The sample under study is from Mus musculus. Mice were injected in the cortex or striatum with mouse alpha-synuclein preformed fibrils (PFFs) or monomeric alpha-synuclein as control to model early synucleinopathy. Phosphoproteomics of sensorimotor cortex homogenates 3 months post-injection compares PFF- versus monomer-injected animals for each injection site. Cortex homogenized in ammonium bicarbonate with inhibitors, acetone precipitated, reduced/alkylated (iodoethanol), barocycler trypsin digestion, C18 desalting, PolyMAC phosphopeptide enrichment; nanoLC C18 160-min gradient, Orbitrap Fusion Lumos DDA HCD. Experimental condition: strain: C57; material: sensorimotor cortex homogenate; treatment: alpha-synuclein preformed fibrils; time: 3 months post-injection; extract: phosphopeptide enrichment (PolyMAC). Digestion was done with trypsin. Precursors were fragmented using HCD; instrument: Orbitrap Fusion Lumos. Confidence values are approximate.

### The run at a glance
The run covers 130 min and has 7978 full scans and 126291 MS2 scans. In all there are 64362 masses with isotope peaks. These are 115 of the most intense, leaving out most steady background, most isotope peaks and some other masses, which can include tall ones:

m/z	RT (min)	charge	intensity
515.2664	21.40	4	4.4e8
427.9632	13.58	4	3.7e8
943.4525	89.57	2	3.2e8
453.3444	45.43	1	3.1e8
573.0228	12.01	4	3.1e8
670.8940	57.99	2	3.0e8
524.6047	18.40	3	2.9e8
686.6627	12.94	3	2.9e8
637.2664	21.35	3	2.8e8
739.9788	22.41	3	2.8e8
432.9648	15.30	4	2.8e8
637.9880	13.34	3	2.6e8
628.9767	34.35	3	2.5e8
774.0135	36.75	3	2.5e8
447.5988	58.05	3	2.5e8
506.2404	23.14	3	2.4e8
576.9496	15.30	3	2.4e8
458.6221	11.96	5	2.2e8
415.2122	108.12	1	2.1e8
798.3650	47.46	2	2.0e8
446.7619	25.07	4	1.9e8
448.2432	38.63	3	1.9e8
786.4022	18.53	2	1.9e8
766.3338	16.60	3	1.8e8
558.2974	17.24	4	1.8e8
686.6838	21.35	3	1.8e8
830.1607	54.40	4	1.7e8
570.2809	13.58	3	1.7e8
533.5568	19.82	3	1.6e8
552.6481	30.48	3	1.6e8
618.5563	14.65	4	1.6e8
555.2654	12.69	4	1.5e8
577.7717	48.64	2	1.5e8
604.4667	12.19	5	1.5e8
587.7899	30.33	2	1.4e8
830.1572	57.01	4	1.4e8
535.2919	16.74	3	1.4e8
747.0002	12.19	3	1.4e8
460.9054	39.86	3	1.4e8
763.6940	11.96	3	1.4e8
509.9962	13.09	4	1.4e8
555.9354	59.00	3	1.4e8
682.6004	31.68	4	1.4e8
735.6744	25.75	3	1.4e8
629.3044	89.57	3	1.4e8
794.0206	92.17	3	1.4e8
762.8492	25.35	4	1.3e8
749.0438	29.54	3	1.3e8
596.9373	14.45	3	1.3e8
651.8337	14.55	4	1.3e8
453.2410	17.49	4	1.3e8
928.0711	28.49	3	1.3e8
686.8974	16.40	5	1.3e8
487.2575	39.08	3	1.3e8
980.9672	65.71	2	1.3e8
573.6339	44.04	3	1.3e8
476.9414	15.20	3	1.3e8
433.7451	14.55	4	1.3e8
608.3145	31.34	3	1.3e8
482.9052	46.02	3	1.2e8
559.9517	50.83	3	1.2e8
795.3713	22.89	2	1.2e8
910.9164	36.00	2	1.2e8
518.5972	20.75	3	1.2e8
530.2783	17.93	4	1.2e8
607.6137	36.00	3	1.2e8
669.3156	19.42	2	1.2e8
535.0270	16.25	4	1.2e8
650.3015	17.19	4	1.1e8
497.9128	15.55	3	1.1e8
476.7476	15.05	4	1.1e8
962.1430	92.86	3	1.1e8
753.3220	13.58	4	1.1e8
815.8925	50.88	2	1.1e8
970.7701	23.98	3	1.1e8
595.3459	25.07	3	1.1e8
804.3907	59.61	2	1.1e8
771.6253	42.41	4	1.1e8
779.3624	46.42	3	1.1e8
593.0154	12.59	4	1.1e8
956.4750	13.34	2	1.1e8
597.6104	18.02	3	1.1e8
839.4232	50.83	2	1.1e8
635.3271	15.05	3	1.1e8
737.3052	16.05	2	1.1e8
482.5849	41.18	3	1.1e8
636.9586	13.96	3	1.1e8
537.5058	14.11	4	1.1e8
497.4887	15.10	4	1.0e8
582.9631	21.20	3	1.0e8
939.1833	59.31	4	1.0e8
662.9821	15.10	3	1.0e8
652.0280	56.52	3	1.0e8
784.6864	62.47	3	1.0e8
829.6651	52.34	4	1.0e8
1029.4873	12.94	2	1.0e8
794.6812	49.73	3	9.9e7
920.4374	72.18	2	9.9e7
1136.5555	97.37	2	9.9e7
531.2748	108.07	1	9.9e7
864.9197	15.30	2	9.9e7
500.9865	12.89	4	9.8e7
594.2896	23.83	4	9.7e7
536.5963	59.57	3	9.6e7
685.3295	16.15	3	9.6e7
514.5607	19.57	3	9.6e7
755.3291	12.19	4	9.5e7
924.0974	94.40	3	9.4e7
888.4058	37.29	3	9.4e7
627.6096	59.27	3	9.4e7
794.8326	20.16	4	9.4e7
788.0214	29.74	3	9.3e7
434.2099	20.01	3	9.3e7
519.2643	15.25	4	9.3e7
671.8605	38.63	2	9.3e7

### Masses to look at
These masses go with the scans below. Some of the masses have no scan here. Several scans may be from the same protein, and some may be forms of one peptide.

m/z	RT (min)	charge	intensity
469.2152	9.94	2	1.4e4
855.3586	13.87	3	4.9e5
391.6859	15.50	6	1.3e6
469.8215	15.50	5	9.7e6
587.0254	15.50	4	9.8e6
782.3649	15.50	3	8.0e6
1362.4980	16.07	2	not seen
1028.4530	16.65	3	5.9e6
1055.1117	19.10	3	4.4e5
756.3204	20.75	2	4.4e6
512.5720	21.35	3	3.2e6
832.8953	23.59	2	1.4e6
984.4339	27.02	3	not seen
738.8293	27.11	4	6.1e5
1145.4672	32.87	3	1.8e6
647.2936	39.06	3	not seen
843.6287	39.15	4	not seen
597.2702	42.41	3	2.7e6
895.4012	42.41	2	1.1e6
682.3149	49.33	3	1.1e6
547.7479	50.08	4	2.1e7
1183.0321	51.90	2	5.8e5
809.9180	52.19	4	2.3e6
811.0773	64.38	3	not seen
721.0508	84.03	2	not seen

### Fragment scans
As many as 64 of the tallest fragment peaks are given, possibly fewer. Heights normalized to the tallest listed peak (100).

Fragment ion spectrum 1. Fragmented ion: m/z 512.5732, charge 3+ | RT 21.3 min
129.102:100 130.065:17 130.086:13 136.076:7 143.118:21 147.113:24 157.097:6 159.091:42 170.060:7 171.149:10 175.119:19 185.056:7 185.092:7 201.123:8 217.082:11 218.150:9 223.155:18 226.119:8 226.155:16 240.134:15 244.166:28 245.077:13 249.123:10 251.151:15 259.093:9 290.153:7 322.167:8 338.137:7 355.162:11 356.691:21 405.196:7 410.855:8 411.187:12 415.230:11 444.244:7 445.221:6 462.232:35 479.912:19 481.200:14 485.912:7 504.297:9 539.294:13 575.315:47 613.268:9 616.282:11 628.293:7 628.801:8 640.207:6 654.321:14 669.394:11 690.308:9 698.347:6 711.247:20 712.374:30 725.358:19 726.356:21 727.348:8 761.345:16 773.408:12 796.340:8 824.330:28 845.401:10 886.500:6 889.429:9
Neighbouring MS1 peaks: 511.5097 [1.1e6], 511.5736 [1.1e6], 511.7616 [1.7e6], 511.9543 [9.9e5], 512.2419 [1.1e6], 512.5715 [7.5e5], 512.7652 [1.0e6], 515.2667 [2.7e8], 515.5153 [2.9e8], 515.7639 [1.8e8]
Suggested sequence: S(ph)RSDNALHLASER, probability 0.60; alternatively SRS(ph)DNALHLASER, probability 0.40
The doubt is over which residue is modified.
Peak identities for the leading candidate:
* 175.119 = y1
* 462.232 = y4
* 575.315 = y5
* 712.374 = y6
* 356.691 = y6++
* 640.207 = b5
* 711.247 = b6
* 824.330 = b7
* 481.200 = b8++
* 613.268 = b6-H3PO4
* 726.356 = b7-H3PO4
* 796.340 = a7
* 479.912 = p-H3PO4+++

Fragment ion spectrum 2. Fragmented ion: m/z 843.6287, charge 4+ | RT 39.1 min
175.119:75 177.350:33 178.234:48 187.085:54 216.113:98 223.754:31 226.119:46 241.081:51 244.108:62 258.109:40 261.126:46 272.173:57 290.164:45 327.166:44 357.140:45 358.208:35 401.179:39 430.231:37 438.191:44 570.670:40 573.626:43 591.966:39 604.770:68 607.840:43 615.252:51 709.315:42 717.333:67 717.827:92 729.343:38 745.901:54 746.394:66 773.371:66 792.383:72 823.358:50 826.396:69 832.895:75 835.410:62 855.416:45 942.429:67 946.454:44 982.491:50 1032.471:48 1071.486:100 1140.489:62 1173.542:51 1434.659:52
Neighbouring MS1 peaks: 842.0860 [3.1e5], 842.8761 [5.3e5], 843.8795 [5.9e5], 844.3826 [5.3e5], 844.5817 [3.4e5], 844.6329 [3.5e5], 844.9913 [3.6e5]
Suggested sequence: GWNEGALGGHLSESGVEEEPQHESGQHQTER, probability 0.90
Peak identities:
* 175.119 = y1
* 855.416 = y7
* 942.429 = y8
* 1071.486 = y9
* 604.770 = y10++
* 717.333 = y12++
* 1032.471 = y18++
* 1140.489 = y20++
* 244.108 = b2
* 615.252 = b6
* 1434.659 = b15-H2O
* 717.827 = b15-H2O++
* 216.113 = a2
* 258.109 = internal EGA

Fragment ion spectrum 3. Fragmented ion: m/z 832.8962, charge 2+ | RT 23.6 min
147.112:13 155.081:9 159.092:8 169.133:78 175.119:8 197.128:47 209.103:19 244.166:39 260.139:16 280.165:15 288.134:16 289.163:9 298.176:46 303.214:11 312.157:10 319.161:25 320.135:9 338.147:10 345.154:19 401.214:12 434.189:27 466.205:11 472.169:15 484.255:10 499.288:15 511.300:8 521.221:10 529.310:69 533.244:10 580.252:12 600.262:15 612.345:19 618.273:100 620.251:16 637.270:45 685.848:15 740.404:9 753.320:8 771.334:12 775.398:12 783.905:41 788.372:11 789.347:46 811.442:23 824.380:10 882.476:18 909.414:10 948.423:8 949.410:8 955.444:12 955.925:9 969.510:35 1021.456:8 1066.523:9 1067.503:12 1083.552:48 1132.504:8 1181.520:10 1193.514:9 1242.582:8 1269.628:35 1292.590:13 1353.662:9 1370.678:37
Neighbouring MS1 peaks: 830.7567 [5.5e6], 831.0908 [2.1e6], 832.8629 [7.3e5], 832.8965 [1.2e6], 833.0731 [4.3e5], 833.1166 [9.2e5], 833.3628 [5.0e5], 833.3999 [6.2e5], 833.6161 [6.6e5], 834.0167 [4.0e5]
Suggested sequence: PVTWNSAAQT(ph)PERK, probability 0.99
Peak identities:
* 147.112 = y1
* 303.214 = y2
* 529.310 = y4
* 909.414 = y7
* 1067.503 = y9
* 1181.520 = y10
* 197.128 = b2
* 298.176 = b3
* 484.255 = b4
* 511.300 = y4-H2O
* 612.345 = y5-H3PO4
* 740.404 = y6-H3PO4
* 811.442 = y7-H3PO4
* 882.476 = y8-H3PO4
* 969.510 = y9-H3PO4
* 1083.552 = y10-H3PO4
* 1269.628 = y11-H3PO4
* 1370.678 = y12-H3PO4
* 685.848 = y12-H3PO4++
* 280.165 = b3-H2O
* 169.133 = a2
* 783.905 = p-H3PO4++
* 824.380 = p-NH3++
* 260.139 = internal TW-CO
* 288.134 = internal TW
* 159.092 = imm(W)

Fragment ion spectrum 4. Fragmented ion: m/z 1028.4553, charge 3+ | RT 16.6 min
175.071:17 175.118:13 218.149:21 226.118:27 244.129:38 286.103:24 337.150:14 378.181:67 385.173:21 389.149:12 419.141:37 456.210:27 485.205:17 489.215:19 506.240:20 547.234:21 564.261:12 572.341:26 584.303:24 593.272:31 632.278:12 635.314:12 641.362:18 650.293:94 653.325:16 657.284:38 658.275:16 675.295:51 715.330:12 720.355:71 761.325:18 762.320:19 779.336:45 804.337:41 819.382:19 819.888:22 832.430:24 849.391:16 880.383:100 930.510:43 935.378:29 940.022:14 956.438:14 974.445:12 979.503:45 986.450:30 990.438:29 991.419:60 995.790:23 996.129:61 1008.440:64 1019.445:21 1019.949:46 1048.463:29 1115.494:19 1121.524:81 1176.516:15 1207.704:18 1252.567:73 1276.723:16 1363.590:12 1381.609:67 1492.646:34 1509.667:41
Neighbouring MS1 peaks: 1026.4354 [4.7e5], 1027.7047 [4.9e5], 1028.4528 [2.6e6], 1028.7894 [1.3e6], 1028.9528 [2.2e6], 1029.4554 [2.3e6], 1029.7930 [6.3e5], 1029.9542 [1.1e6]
Suggested sequence: S(ph)ASQERSLDEGVSVEGEKEHEPHSSHR, probability 0.55; alternatively SAS(ph)QERSLDEGVSVEGEKEHEPHSSHR, probability 0.20; alternatively SASQERS(ph)LDEGVSVEGEKEHEPHSSHR, probability 0.10
The doubt is over which residue is modified.
Peak identities for the leading candidate:
* 175.118 = y1
* 720.355 = y6
* 849.391 = y7
* 986.450 = y8
* 1115.494 = y9
* 715.330 = y12++
* 956.438 = b9-H3PO4
* 995.790 = p-H3PO4+++
* 996.129 = p-H3PO4+++ iso1

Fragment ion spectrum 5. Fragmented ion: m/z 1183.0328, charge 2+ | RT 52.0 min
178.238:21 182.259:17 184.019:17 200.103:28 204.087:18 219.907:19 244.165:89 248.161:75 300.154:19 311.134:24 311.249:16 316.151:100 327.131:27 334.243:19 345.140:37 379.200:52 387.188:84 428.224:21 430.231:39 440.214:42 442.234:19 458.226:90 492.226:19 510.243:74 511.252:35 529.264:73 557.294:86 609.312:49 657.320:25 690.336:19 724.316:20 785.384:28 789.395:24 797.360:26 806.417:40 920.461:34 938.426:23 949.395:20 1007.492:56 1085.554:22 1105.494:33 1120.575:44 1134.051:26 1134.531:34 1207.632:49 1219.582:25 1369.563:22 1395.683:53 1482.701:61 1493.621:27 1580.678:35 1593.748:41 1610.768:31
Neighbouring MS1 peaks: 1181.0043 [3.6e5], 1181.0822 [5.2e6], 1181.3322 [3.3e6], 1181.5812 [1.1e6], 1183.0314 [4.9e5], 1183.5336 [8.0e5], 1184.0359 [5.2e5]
Suggested sequence: SDIAAAQQSGMSLSNS(ph)KVMMTK, probability 0.85; alternatively SDIAAAQQSGMSLS(ph)NSKVMMTK, probability 0.15
The doubt is over which residue is modified.
Peak identities for the leading candidate:
* 248.161 = y2
* 379.200 = y3
* 510.243 = y4
* 609.312 = y5
* 1105.494 = y9
* 1580.678 = y14
* 316.151 = b3
* 387.188 = b4
* 458.226 = b5
* 529.264 = b6
* 657.320 = b7
* 785.384 = b8
* 492.226 = y4-H2O
* 806.417 = y7-H3PO4
* 920.461 = y8-H3PO4
* 1007.492 = y9-H3PO4
* 1120.575 = y10-H3PO4
* 1207.632 = y11-H3PO4
* 1395.683 = y13-H3PO4
* 1482.701 = y14-H3PO4
* 1610.768 = y15-H3PO4
* 440.214 = b5-H2O
* 511.252 = b6-H2O
* 430.231 = a5
* 1134.051 = p-H3PO4++
* 200.103 = internal AQ
* 300.154 = internal DIA

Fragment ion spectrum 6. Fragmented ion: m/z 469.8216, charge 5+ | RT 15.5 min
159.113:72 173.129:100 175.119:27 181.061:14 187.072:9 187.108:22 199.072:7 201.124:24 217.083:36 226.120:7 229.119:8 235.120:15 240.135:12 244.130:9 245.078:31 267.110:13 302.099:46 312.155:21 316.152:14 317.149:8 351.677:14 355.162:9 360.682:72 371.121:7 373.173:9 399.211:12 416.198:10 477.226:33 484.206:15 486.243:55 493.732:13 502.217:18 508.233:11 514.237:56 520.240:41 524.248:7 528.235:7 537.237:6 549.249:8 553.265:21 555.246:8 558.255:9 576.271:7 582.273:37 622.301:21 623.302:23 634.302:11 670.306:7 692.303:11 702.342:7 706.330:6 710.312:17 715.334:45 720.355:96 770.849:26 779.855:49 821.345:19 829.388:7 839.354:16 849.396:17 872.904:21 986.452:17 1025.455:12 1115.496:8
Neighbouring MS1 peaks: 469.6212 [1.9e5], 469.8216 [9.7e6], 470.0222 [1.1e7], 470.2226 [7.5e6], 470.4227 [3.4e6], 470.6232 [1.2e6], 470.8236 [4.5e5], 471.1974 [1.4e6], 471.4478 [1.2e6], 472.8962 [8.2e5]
Suggested sequence: SLDEGVSVEGEKEHEPHSSHR, probability 0.99
Peak identities:
* 175.119 = y1
* 399.211 = y3
* 486.243 = y4
* 623.302 = y5
* 312.155 = y5++
* 720.355 = y6
* 360.682 = y6++
* 849.396 = y7
* 986.452 = y8
* 493.732 = y8++
* 1115.496 = y9
* 558.255 = y9++
* 622.301 = y10++
* 715.334 = y12++
* 477.226 = y12+++
* 779.855 = y13++
* 520.240 = y13+++
* 829.388 = y14++
* 553.265 = y14+++
* 872.904 = y15++
* 582.273 = y15+++
* 634.302 = y17+++
* 201.124 = b2
* 316.152 = b3
* 502.217 = b5
* 702.342 = y6-H2O
* 351.677 = y6-H2O++
* 416.198 = y7-H2O++
* 549.249 = y9-H2O++
* 706.330 = y12-H2O++
* 770.849 = y13-H2O++
* 484.206 = b5-H2O
* 670.306 = b7-H2O
* 173.129 = a2
* 159.113 = internal VS-CO
* 187.072 = internal EG
* 187.108 = internal VS
* 217.083 = internal DE-CO
* 226.120 = internal GVS-H2O
* 229.119 = internal LD
* 235.120 = internal PH
* 244.130 = internal GVS
* 245.078 = internal DE
* 267.110 = internal EH
* 302.099 = internal DEG
* 373.173 = internal EGVS
* 524.248 = internal EKEH

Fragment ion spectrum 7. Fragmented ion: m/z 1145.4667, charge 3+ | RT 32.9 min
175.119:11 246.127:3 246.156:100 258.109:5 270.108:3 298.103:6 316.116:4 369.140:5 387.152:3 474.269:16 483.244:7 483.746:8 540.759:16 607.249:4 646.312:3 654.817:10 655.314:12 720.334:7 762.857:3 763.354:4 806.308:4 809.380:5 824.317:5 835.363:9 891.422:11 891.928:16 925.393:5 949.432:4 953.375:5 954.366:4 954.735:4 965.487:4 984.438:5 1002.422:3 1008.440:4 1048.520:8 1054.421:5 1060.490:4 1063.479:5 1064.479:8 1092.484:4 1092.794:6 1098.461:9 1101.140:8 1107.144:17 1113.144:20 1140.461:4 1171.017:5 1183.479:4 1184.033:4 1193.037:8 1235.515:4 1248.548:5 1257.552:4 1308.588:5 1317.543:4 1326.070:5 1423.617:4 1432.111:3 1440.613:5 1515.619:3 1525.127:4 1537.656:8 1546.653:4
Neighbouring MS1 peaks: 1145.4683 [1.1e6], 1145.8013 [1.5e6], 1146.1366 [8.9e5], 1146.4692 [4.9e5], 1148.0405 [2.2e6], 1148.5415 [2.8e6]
Suggested sequence: EGEAAGGDHETES(ph)TSDKETDIDDRYGDLDAR, probability 0.35; alternatively EGEAAGGDHETESTS(ph)DKETDIDDRYGDLDAR, probability 0.35; alternatively EGEAAGGDHETEST(ph)SDKETDIDDRYGDLDAR, probability 0.20; alternatively EGEAAGGDHET(ph)ESTSDKETDIDDRYGDLDAR, probability 0.10
The doubt is over which residue is modified.
Peak identities for the leading candidate:
* 175.119 = y1
* 246.156 = y2
* 474.269 = y4
* 646.312 = y6
* 809.380 = y7
* 965.487 = y8
* 483.244 = y8++
* 540.759 = y9++
* 654.817 = y11++
* 762.857 = y13++
* 891.422 = y15++
* 316.116 = b3
* 387.152 = b4
* 824.317 = b9
* 953.375 = b10
* 1054.421 = b11
* 1063.479 = y9-NH3
* 1515.619 = y27-H2O++
* 298.103 = b3-H2O
* 369.140 = b4-H2O
* 806.308 = b9-H2O
* 258.109 = internal GEA
* 483.746 = y8++ iso1
* 655.314 = y11++ iso1
* 763.354 = y13++ iso1
* 891.928 = y15++ iso1

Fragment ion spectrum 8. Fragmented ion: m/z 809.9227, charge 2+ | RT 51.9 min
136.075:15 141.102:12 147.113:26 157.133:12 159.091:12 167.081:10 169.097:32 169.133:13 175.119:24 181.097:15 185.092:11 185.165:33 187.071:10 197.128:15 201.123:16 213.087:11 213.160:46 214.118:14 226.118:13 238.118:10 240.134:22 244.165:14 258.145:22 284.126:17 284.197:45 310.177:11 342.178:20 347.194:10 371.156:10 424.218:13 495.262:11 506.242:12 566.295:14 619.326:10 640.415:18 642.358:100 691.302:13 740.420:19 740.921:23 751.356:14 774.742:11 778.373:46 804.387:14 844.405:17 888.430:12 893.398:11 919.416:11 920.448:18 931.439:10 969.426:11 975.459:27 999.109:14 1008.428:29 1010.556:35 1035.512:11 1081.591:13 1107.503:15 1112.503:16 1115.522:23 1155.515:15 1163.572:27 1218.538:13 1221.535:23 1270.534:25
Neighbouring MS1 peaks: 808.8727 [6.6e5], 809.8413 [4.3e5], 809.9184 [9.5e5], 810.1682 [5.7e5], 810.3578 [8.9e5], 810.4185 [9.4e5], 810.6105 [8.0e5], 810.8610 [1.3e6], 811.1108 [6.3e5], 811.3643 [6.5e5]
Suggested sequence: VIAINVN(deam)DPDAANYK with an M+1 precursor, probability 0.90
Peak identities:
* 147.113 = y1
* 310.177 = y2
* 424.218 = y3
* 495.262 = y4
* 566.295 = y5
* 778.373 = y7
* 893.398 = y8
* 1008.428 = y9
* 1107.503 = y10
* 1221.535 = y11
* 213.160 = b2
* 284.197 = b3
* 751.356 = y14-NH3++
* 1035.512 = b10-NH3
* 185.165 = a2
* 284.126 = internal PDA
* 136.075 = imm(Y)

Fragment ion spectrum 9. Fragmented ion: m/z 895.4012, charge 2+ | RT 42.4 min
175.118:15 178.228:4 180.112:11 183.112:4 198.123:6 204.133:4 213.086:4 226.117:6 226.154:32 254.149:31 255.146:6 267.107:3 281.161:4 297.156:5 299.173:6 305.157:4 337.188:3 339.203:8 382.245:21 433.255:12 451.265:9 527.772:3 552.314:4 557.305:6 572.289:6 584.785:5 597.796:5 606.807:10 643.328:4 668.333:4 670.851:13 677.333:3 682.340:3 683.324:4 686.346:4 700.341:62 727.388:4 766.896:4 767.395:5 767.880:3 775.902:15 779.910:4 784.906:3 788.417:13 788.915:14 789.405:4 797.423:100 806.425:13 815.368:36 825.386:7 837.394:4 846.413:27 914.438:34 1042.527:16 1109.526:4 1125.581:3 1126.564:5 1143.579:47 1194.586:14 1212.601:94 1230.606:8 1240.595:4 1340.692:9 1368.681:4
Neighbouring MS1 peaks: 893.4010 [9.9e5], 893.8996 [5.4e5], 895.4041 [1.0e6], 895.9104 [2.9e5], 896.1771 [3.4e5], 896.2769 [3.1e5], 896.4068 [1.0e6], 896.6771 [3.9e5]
Suggested sequence: AS(ph)IKS(ph)TKVDGASYFR, probability 0.90; alternatively AS(ph)IKST(ph)KVDGASYFR, probability 0.10
The doubt is over which residue is modified.
Peak identities for the leading candidate:
* 175.118 = y1
* 572.289 = y4
* 643.328 = y5
* 700.341 = y6
* 815.368 = y7
* 914.438 = y8
* 1042.527 = y9
* 1143.579 = y10
* 305.157 = y2-NH3
* 682.340 = y6-H2O
* 683.324 = y6-NH3
* 1125.581 = y10-H2O
* 1126.564 = y10-NH3
* 1212.601 = y11-H3PO4
* 606.807 = y11-H3PO4++
* 1340.692 = y12-H3PO4
* 670.851 = y12-H3PO4++
* 727.388 = y13-H3PO4++
* 767.880 = y13-NH3++
* 254.149 = b3-H3PO4
* 382.245 = b4-H3PO4
* 846.413 = p-H3PO4++

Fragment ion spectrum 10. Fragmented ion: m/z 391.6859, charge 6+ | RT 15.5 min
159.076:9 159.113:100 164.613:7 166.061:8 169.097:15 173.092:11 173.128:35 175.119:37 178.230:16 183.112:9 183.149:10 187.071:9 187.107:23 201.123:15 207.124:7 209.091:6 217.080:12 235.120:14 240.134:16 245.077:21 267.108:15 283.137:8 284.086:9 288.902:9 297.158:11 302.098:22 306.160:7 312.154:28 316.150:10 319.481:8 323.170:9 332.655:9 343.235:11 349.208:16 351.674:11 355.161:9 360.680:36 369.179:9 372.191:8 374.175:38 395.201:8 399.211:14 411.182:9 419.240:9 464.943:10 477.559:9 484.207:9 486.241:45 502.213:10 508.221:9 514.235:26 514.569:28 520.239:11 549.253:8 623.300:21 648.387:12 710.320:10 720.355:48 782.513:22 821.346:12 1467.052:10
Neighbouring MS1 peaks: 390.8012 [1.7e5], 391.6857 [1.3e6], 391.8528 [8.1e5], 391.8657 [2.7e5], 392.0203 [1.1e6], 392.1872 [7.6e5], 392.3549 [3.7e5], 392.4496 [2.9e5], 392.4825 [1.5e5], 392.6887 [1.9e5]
The same neutral mass as scan 6, at another charge and at about the same time. Shared peaks include that scan's y1, y3, y4, y5, y5++, y6, y6++ and y13+++.
Suggested sequence: SLDEGVSVEGEKEHEPHSSHR, probability 0.90
Peak identities:
* 175.119 = y1
* 399.211 = y3
* 486.241 = y4
* 623.300 = y5
* 312.154 = y5++
* 720.355 = y6
* 360.680 = y6++
* 520.239 = y13+++
* 201.123 = b2
* 316.150 = b3
* 502.213 = b5
* 351.674 = y6-H2O++
* 183.112 = b2-H2O
* 484.207 = b5-H2O
* 173.128 = a2
* 284.086 = internal DEG-H2O
* 302.098 = internal DEG
* 395.201 = internal KEH

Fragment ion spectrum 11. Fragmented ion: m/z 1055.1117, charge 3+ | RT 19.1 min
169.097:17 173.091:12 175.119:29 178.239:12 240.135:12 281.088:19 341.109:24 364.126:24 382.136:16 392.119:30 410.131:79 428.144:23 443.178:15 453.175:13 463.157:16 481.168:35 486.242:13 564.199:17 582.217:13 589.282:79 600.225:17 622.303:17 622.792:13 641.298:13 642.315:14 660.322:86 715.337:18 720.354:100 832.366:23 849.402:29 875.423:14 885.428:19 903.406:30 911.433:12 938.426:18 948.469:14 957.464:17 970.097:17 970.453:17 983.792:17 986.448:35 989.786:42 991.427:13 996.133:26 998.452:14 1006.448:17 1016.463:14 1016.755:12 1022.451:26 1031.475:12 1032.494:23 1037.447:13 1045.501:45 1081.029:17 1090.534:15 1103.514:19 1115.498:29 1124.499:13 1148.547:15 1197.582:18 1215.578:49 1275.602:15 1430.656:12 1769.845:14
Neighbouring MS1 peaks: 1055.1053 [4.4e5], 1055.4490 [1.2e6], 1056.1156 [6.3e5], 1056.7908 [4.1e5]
Suggested sequence: S(ph)ASQERSLDEGVS(ph)VEGEKEHEPHSSHR, probability 0.40; alternatively SAS(ph)QERSLDEGVS(ph)VEGEKEHEPHSSHR, probability 0.15; alternatively S(ph)ASQERS(ph)LDEGVSVEGEKEHEPHSSHR, probability 0.15; alternatively SASQERS(ph)LDEGVS(ph)VEGEKEHEPHSSHR, probability 0.05
The doubt is over which residue is modified.
Peak identities for the leading candidate:
* 175.119 = y1
* 486.242 = y4
* 720.354 = y6
* 849.402 = y7
* 986.448 = y8
* 1115.498 = y9
* 622.303 = y10++
* 715.337 = y12++
* 832.366 = y7-NH3
* 1006.448 = y18-H3PO4++
* 641.298 = b6-H3PO4
* 1022.451 = p-H3PO4+++

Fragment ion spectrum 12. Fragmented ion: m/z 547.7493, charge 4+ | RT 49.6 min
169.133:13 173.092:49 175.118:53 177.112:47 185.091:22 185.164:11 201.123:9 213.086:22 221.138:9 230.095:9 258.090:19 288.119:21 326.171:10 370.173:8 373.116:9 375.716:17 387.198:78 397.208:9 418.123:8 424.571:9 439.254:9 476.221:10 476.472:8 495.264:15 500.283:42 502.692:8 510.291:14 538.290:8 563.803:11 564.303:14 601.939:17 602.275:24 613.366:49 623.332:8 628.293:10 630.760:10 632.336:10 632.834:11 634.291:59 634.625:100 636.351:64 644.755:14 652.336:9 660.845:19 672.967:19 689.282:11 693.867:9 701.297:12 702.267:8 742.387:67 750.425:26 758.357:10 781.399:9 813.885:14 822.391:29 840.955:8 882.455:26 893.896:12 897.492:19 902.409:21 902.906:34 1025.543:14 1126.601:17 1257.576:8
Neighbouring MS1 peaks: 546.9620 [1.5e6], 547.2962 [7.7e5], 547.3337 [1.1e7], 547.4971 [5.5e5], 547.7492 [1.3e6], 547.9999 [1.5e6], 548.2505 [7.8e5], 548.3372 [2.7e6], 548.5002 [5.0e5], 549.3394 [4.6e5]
Suggested sequence: TADPC(cam)C(cam)YGHTQFHLIPDR, probability 0.99
Peak identities:
* 175.118 = y1
* 387.198 = y3
* 500.283 = y4
* 613.366 = y5
* 750.425 = y6
* 375.716 = y6++
* 897.492 = y7
* 1025.543 = y8
* 1126.601 = y9
* 563.803 = y9++
* 632.336 = y10++
* 660.845 = y11++
* 822.391 = y13++
* 902.409 = y14++
* 601.939 = y14+++
* 634.291 = y15+++
* 173.092 = b2
* 288.119 = b3
* 370.173 = y3-NH3
* 623.332 = y10-H2O++
* 652.336 = y11-NH3++
* 813.885 = y13-NH3++
* 893.896 = y14-NH3++
* 185.091 = internal DP-CO
* 213.086 = internal DP
* 230.095 = internal PC(cam)-CO
* 258.090 = internal PC(cam)
* 326.171 = internal IPD
* 373.116 = internal DPC(cam)
* 418.123 = internal PC(cam)C(cam)
* 439.254 = internal LIPD
* 564.303 = y9++ iso1
* 602.275 = y14+++ iso1
* 632.834 = y10++ iso1
* 634.625 = y15+++ iso1
* 902.906 = y14++ iso1

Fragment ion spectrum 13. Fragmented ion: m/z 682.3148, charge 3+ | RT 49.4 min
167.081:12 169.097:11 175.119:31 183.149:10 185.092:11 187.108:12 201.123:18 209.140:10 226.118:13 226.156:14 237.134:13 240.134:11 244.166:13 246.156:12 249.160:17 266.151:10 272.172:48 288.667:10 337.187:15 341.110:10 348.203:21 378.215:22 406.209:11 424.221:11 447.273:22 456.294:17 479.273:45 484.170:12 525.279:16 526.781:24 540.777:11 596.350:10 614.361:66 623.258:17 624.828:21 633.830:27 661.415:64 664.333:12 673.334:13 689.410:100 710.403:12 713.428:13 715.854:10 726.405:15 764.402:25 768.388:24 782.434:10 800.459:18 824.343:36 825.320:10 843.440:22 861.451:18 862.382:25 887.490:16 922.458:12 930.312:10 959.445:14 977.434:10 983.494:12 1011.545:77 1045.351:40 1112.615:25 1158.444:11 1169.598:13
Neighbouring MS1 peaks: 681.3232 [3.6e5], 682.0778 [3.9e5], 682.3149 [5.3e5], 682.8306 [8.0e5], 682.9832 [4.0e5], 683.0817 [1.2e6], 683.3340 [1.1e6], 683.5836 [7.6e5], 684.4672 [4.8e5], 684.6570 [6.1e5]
Suggested sequence: DSSDEHC(cam)VDISSVGTPLAR, probability 0.99
Peak identities:
* 175.119 = y1
* 246.156 = y2
* 456.294 = y4
* 614.361 = y6
* 713.428 = y7
* 800.459 = y8
* 887.490 = y9
* 930.312 = b8
* 1045.351 = b9
* 1158.444 = b10
* 596.350 = y6-H2O

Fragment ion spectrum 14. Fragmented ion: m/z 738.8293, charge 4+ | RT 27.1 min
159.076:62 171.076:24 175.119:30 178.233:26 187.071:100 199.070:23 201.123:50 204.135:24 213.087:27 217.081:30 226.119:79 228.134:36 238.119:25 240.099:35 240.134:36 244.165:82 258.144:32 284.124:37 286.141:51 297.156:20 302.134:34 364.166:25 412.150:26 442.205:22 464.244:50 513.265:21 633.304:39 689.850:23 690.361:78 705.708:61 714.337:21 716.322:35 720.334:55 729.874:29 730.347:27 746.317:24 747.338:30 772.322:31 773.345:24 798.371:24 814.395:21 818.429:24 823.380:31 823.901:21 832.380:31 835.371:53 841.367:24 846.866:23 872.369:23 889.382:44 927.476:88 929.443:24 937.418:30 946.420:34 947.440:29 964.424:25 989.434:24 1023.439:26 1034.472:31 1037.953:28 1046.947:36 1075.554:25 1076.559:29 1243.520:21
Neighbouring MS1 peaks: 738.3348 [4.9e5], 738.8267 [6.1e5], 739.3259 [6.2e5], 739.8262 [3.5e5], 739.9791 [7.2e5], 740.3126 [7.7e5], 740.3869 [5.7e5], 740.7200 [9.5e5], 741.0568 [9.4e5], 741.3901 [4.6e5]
Suggested sequence: HERPAVPGT(ph)PPPDC(cam)TPQAQDSPATC(cam)GK with an M+1 precursor, probability 0.90
Peak identities:
* 204.135 = y2
* 364.166 = y3
* 633.304 = y6
* 720.334 = y7
* 835.371 = y8
* 1034.472 = y10
* 690.361 = b6
* 716.322 = b13++
* 846.866 = b15++
* 927.476 = b9-H3PO4
* 464.244 = b9-H3PO4++
* 297.156 = internal PQA

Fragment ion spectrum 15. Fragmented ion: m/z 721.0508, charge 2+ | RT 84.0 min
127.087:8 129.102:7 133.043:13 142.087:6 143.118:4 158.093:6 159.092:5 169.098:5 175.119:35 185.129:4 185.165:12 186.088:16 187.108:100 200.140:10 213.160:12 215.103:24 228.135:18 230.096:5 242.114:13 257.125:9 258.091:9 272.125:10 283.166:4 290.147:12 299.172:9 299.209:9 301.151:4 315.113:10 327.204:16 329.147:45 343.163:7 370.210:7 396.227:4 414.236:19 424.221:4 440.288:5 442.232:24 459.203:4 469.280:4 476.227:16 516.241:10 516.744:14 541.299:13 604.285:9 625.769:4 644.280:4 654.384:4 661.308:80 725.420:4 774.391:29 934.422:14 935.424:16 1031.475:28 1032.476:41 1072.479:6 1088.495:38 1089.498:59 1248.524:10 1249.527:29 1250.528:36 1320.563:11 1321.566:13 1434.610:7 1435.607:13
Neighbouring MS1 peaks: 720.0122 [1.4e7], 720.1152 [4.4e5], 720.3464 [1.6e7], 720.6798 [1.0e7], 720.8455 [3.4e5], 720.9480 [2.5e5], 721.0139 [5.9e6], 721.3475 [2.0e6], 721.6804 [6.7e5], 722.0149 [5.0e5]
Suggested sequence: no confident match
A peptide near this m/z would explain some peaks: DVGGIVLANAC(cam)GPC(cam)IGQWDR/3 at m/z 720.02, with y1 175.119, b2 215.103, b3 272.125, y2 290.147, b4 329.147, b5 442.232, y3 476.227, b6 541.299, y4 604.285, b7 654.384, y5 661.308, b8 725.420, y6 774.391, y7 934.422, y8 1031.475, y9 1088.495, y10 1248.524

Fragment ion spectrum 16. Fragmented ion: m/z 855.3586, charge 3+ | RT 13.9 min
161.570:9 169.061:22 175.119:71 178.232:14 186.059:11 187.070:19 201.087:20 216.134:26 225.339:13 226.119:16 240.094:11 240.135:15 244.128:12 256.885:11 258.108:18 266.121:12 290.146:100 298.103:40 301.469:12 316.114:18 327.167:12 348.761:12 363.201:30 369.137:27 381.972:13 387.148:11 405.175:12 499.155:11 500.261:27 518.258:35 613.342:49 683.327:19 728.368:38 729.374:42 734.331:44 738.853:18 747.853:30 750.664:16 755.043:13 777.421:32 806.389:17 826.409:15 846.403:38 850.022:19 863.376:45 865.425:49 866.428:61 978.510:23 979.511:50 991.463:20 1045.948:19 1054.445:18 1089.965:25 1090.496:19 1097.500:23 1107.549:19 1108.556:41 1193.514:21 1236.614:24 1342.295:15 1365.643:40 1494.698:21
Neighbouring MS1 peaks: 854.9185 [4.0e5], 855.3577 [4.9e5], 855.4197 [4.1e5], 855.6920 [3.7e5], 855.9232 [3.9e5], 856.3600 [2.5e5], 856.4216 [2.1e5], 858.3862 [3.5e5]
Suggested sequence: EGEAAGGDHETESTSDKETDIDDR, probability 0.90
Peak identities:
* 175.119 = y1
* 290.146 = y2
* 405.175 = y3
* 518.258 = y4
* 734.331 = y6
* 863.376 = y7
* 991.463 = y8
* 1193.514 = y10
* 187.070 = b2
* 316.114 = b3
* 387.148 = b4
* 169.061 = b2-H2O
* 298.103 = b3-H2O
* 369.137 = b4-H2O
* 258.108 = internal GEA

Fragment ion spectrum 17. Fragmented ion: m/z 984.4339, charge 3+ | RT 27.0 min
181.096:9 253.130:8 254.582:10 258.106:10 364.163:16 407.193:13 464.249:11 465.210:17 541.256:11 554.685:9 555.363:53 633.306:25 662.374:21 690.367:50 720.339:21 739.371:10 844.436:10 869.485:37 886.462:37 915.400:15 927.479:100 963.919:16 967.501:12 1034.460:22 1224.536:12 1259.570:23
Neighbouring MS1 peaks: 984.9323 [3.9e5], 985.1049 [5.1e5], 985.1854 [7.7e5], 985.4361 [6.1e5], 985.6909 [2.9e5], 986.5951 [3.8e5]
Suggested sequence: HERPAVPGT(ph)PPPDC(cam)TPQAQDSPATC(cam)GK, probability 0.90
Peak identities:
* 364.163 = y3
* 465.210 = y4
* 633.306 = y6
* 720.339 = y7
* 1034.460 = y10
* 1259.570 = y12
* 915.400 = y17++
* 963.919 = y18++
* 690.367 = b6
* 844.436 = b8
* 927.479 = b9-H3PO4
* 464.249 = b9-H3PO4++
* 662.374 = a6
* 407.193 = internal PPPD

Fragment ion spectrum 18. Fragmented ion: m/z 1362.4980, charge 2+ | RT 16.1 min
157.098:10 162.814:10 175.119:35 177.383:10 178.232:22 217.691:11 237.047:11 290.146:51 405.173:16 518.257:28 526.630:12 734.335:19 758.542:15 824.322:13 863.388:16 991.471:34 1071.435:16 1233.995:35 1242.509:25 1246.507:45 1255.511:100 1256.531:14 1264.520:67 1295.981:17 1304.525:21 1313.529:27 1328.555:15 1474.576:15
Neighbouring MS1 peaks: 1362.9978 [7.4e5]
Suggested sequence: EGEAAGGDHETES(ph)TS(ph)DKETDIDDR, probability 0.20; alternatively EGEAAGGDHET(ph)ES(ph)TSDKETDIDDR, probability 0.15; alternatively EGEAAGGDHET(ph)ESTS(ph)DKETDIDDR, probability 0.15; alternatively EGEAAGGDHETES(ph)T(ph)SDKETDIDDR, probability 0.15
The doubt is over which residue is modified.
Peak identities for the leading candidate:
* 175.119 = y1
* 290.146 = y2
* 405.173 = y3
* 518.257 = y4
* 734.335 = y6
* 863.388 = y7
* 991.471 = y8
* 824.322 = b9
* 1313.529 = p-H3PO4++

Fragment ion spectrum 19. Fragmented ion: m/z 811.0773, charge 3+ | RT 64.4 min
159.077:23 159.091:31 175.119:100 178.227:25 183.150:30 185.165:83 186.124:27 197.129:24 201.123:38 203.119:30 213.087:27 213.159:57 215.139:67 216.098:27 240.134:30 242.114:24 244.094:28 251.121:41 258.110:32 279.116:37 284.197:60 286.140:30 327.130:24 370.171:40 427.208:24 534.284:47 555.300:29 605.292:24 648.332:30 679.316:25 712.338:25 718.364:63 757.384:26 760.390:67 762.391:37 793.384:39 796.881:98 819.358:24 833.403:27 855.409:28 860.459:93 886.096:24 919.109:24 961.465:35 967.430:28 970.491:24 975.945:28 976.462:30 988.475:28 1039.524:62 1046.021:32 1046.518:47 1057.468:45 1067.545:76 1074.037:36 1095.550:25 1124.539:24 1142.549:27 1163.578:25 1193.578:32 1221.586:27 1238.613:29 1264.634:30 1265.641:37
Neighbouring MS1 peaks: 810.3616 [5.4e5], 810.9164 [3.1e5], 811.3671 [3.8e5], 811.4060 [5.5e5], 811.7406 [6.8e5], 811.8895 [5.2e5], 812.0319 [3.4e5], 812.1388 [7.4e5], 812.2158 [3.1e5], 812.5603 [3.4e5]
Suggested sequence: VIAINVNDPDAANYKDISDVER, probability 0.90
Peak identities:
* 175.119 = y1
* 605.292 = y5
* 718.364 = y6
* 833.403 = y7
* 1124.539 = y9
* 1238.613 = y10
* 796.881 = y14++
* 213.159 = b2
* 284.197 = b3
* 251.121 = y4-NH3++
* 1221.586 = y10-NH3
* 185.165 = a2
* 258.110 = internal DAA
* 327.130 = internal NDP

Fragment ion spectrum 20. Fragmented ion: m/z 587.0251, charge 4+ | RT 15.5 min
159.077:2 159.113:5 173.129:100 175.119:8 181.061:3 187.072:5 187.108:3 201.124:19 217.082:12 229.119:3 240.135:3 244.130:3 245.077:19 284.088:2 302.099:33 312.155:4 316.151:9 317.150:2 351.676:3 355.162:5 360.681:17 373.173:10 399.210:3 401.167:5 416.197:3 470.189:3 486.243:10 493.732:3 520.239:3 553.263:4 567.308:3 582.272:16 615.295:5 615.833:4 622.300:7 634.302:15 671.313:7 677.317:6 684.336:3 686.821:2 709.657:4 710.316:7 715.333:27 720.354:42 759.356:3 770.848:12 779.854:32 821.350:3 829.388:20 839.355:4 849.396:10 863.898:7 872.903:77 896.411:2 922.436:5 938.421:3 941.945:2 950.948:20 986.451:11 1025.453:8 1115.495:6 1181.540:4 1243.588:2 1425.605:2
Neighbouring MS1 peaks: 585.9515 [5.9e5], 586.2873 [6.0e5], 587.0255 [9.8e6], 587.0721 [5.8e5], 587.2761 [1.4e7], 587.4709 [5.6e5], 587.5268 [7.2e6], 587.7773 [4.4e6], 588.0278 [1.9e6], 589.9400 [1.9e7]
The same neutral mass as scan 6, in a different charge state and at about the same time. Shared peaks include that scan's y12++, y13++, y13+++, y14++, y14+++, y15++, y15+++ and y17+++.
Suggested sequence: SLDEGVSVEGEKEHEPHSSHR, probability 0.99
Peak identities:
* 175.119 = y1
* 399.210 = y3
* 486.243 = y4
* 312.155 = y5++
* 720.354 = y6
* 360.681 = y6++
* 849.396 = y7
* 986.451 = y8
* 493.732 = y8++
* 1115.495 = y9
* 1243.588 = y10
* 622.300 = y10++
* 686.821 = y11++
* 715.333 = y12++
* 779.854 = y13++
* 520.239 = y13+++
* 829.388 = y14++
* 553.263 = y14+++
* 872.903 = y15++
* 582.272 = y15+++
* 922.436 = y16++
* 615.295 = y16+++
* 950.948 = y17++
* 634.302 = y17+++
* 677.317 = y18+++
* 201.124 = b2
* 316.151 = b3
* 351.676 = y6-H2O++
* 416.197 = y7-H2O++
* 770.848 = y13-H2O++
* 863.898 = y15-H2O++
* 941.945 = y17-H2O++
* 671.313 = b13-H2O++
* 173.129 = a2
* 159.077 = internal EG-CO
* 159.113 = internal VS-CO
* 187.072 = internal EG
* 187.108 = internal VS
* 217.082 = internal DE-CO
* 229.119 = internal LD
* 244.130 = internal GVS
* 245.077 = internal DE
* 284.088 = internal DEG-H2O
* 302.099 = internal DEG
* 373.173 = internal EGVS
* 401.167 = internal DEGV

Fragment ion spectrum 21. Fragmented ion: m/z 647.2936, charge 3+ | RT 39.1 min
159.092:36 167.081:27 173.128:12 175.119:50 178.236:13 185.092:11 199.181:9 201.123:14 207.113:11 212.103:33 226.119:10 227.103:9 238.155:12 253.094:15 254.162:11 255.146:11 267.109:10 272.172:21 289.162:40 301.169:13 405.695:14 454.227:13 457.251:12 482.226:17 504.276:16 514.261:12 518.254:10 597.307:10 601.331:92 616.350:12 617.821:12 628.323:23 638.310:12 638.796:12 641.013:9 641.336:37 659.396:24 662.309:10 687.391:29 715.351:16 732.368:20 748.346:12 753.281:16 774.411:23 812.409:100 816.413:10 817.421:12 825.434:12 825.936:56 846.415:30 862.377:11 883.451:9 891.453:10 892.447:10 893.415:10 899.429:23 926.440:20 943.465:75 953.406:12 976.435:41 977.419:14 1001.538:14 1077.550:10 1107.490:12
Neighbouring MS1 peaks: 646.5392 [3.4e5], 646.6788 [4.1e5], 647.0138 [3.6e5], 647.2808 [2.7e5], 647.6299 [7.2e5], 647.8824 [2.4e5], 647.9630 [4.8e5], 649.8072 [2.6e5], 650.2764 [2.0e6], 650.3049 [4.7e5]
Suggested sequence: AKEVS(ph)PM(ox)SAPNMPSIER, probability 0.85; alternatively AKEVSPM(ox)S(ph)APNMPSIER, probability 0.05
The doubt is over which residue is modified.
Peak identities for the leading candidate:
* 175.119 = y1
* 504.276 = y4
* 601.331 = y5
* 301.169 = y5++
* 732.368 = y6
* 846.415 = y7
* 943.465 = y8
* 715.351 = y6-NH3
* 926.440 = y8-NH3
* 899.429 = b9-H3PO4
Probable co-eluting peptide: HDNAEDAWNLKQEVDR/3 at m/z 647.30, with b2 253.094, y4 518.254, b7 753.281, y6 774.411, y8 1001.538

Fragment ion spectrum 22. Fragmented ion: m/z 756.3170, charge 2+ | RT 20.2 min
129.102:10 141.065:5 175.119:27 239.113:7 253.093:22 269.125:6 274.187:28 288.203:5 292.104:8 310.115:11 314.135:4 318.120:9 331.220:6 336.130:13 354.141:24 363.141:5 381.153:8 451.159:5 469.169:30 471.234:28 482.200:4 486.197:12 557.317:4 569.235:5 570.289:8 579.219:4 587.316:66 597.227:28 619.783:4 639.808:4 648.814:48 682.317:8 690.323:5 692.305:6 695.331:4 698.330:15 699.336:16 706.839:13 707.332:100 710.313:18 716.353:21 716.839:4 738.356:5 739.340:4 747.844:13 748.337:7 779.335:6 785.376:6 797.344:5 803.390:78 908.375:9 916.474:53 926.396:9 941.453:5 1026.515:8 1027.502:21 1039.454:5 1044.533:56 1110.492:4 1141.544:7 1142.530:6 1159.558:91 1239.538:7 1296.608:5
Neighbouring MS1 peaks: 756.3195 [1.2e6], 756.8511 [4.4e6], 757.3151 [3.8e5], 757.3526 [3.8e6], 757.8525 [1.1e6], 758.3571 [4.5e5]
Suggested sequence: GTQADWES(ph)PERR, probability 0.60
Peak identities:
* 175.119 = y1
* 331.220 = y2
* 557.317 = y4
* 1039.454 = y7
* 941.453 = y7-H3PO4
* 471.234 = y7-H3PO4++
* 141.065 = b2-H2O
* 269.125 = b3-H2O
* 1239.538 = b11-H3PO4
* 707.332 = p-H3PO4++
Probable co-eluting peptide: DTHDQLSEPSEVR/2 at m/z 756.85, with y2 274.187, b3 354.141, b4 469.169, y5 587.316, b5 597.227, b6 710.313, y6 716.353, b7 797.344, y7 803.390, y8 916.474, y9 1044.533, y10 1159.558

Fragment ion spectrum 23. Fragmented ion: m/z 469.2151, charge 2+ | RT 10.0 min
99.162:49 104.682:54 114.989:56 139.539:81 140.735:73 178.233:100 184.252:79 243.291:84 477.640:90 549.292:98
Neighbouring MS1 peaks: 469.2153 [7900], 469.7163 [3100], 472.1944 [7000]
Suggested sequence: EDGSGFPTK, probability 0.45
Peak identities:
* 549.292 = y5

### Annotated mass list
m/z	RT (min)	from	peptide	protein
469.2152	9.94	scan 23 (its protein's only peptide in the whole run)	EDGSGFPTK (only a guess)	Rrp1b, if the peptide is right (rests on one peptide)
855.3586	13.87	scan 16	EGEAAGGDHETESTSDKETDIDDR	Cds1
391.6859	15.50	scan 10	SLDEGVSVEGEKEHEPHSSHR	Cacna1e
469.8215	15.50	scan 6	SLDEGVSVEGEKEHEPHSSHR	Cacna1e
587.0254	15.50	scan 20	SLDEGVSVEGEKEHEPHSSHR	Cacna1e
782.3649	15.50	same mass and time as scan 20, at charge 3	SLDEGVSVEGEKEHEPHSSHR	Cacna1e
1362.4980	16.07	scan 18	EGEAAGGDHETES(ph)TS(ph)DKETDIDDR (only a guess)	Cds1, if the peptide is right
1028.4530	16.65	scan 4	S(ph)ASQERSLDEGVSVEGEKEHEPHSSHR (site uncertain)	Cacna1e
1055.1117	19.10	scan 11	S(ph)ASQERSLDEGVS(ph)VEGEKEHEPHSSHR (only a guess)	Cacna1e, if the peptide is right
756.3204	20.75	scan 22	GTQADWES(ph)PERR (uncertain)	Cacna1e, if the peptide is right
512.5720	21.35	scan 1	S(ph)RSDNALHLASER (site uncertain)	Prickle2
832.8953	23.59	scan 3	PVTWNSAAQT(ph)PERK	Rftn2
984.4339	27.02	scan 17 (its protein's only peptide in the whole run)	HERPAVPGT(ph)PPPDC(cam)TPQAQDSPATC(cam)GK	Eif2ak4 (rests on one peptide)
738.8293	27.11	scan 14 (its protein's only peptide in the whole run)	HERPAVPGT(ph)PPPDC(cam)TPQAQDSPATC(cam)GK with an M+1 precursor	Eif2ak4 (rests on one peptide)
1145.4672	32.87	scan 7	EGEAAGGDHETES(ph)TSDKETDIDDRYGDLDAR (site uncertain)	Cds1
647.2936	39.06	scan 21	AKEVS(ph)PM(ox)SAPNMPSIER (site uncertain)	Cacna1e
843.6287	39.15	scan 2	GWNEGALGGHLSESGVEEEPQHESGQHQTER	Rftn2
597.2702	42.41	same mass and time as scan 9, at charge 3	AS(ph)IKS(ph)TKVDGASYFR (site uncertain)	Cacna1e
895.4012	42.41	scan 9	AS(ph)IKS(ph)TKVDGASYFR (site uncertain)	Cacna1e
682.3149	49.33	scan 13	DSSDEHC(cam)VDISSVGTPLAR	Cacna1e
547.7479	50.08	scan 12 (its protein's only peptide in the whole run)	TADPC(cam)C(cam)YGHTQFHLIPDR	Mrps30 (rests on one peptide)
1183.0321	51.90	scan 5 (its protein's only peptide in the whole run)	SDIAAAQQSGMSLSNS(ph)KVMMTK (site uncertain)	Septin8 (rests on one peptide)
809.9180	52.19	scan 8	VIAINVN(deam)DPDAANYK with an M+1 precursor	a variant or close relative of Ppa1
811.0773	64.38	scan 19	VIAINVNDPDAANYKDISDVER	a variant or close relative of Ppa1
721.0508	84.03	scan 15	unknown	-

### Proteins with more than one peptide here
- Scans 2 and 3: 2 peptides of Raftlin-2 (Rftn2, Q8CHX7). These scans cover residues 195-225 and 399-412 of its 500 residues.
- Scans 4, 6, 9, 10, 13, 20 and 21: 5 peptides of Voltage-dependent R-type calcium channel subunit alpha-1E (Cacna1e, Q61290). These scans cover residues 427-460, 733-749 and 942-968 of its 2272 residues. Scans 11 and 22 may belong here too.
- Scans 7 and 16: 2 peptides of Phosphatidate cytidylyltransferase 1 (Cds1, P98191). These scans cover residues 23-53 of its 461 residues. Scan 18 may belong here too.
- Scans 8 and 19: 2 peptides of Inorganic pyrophosphatase (Ppa1, Q9D819) or of its close relatives.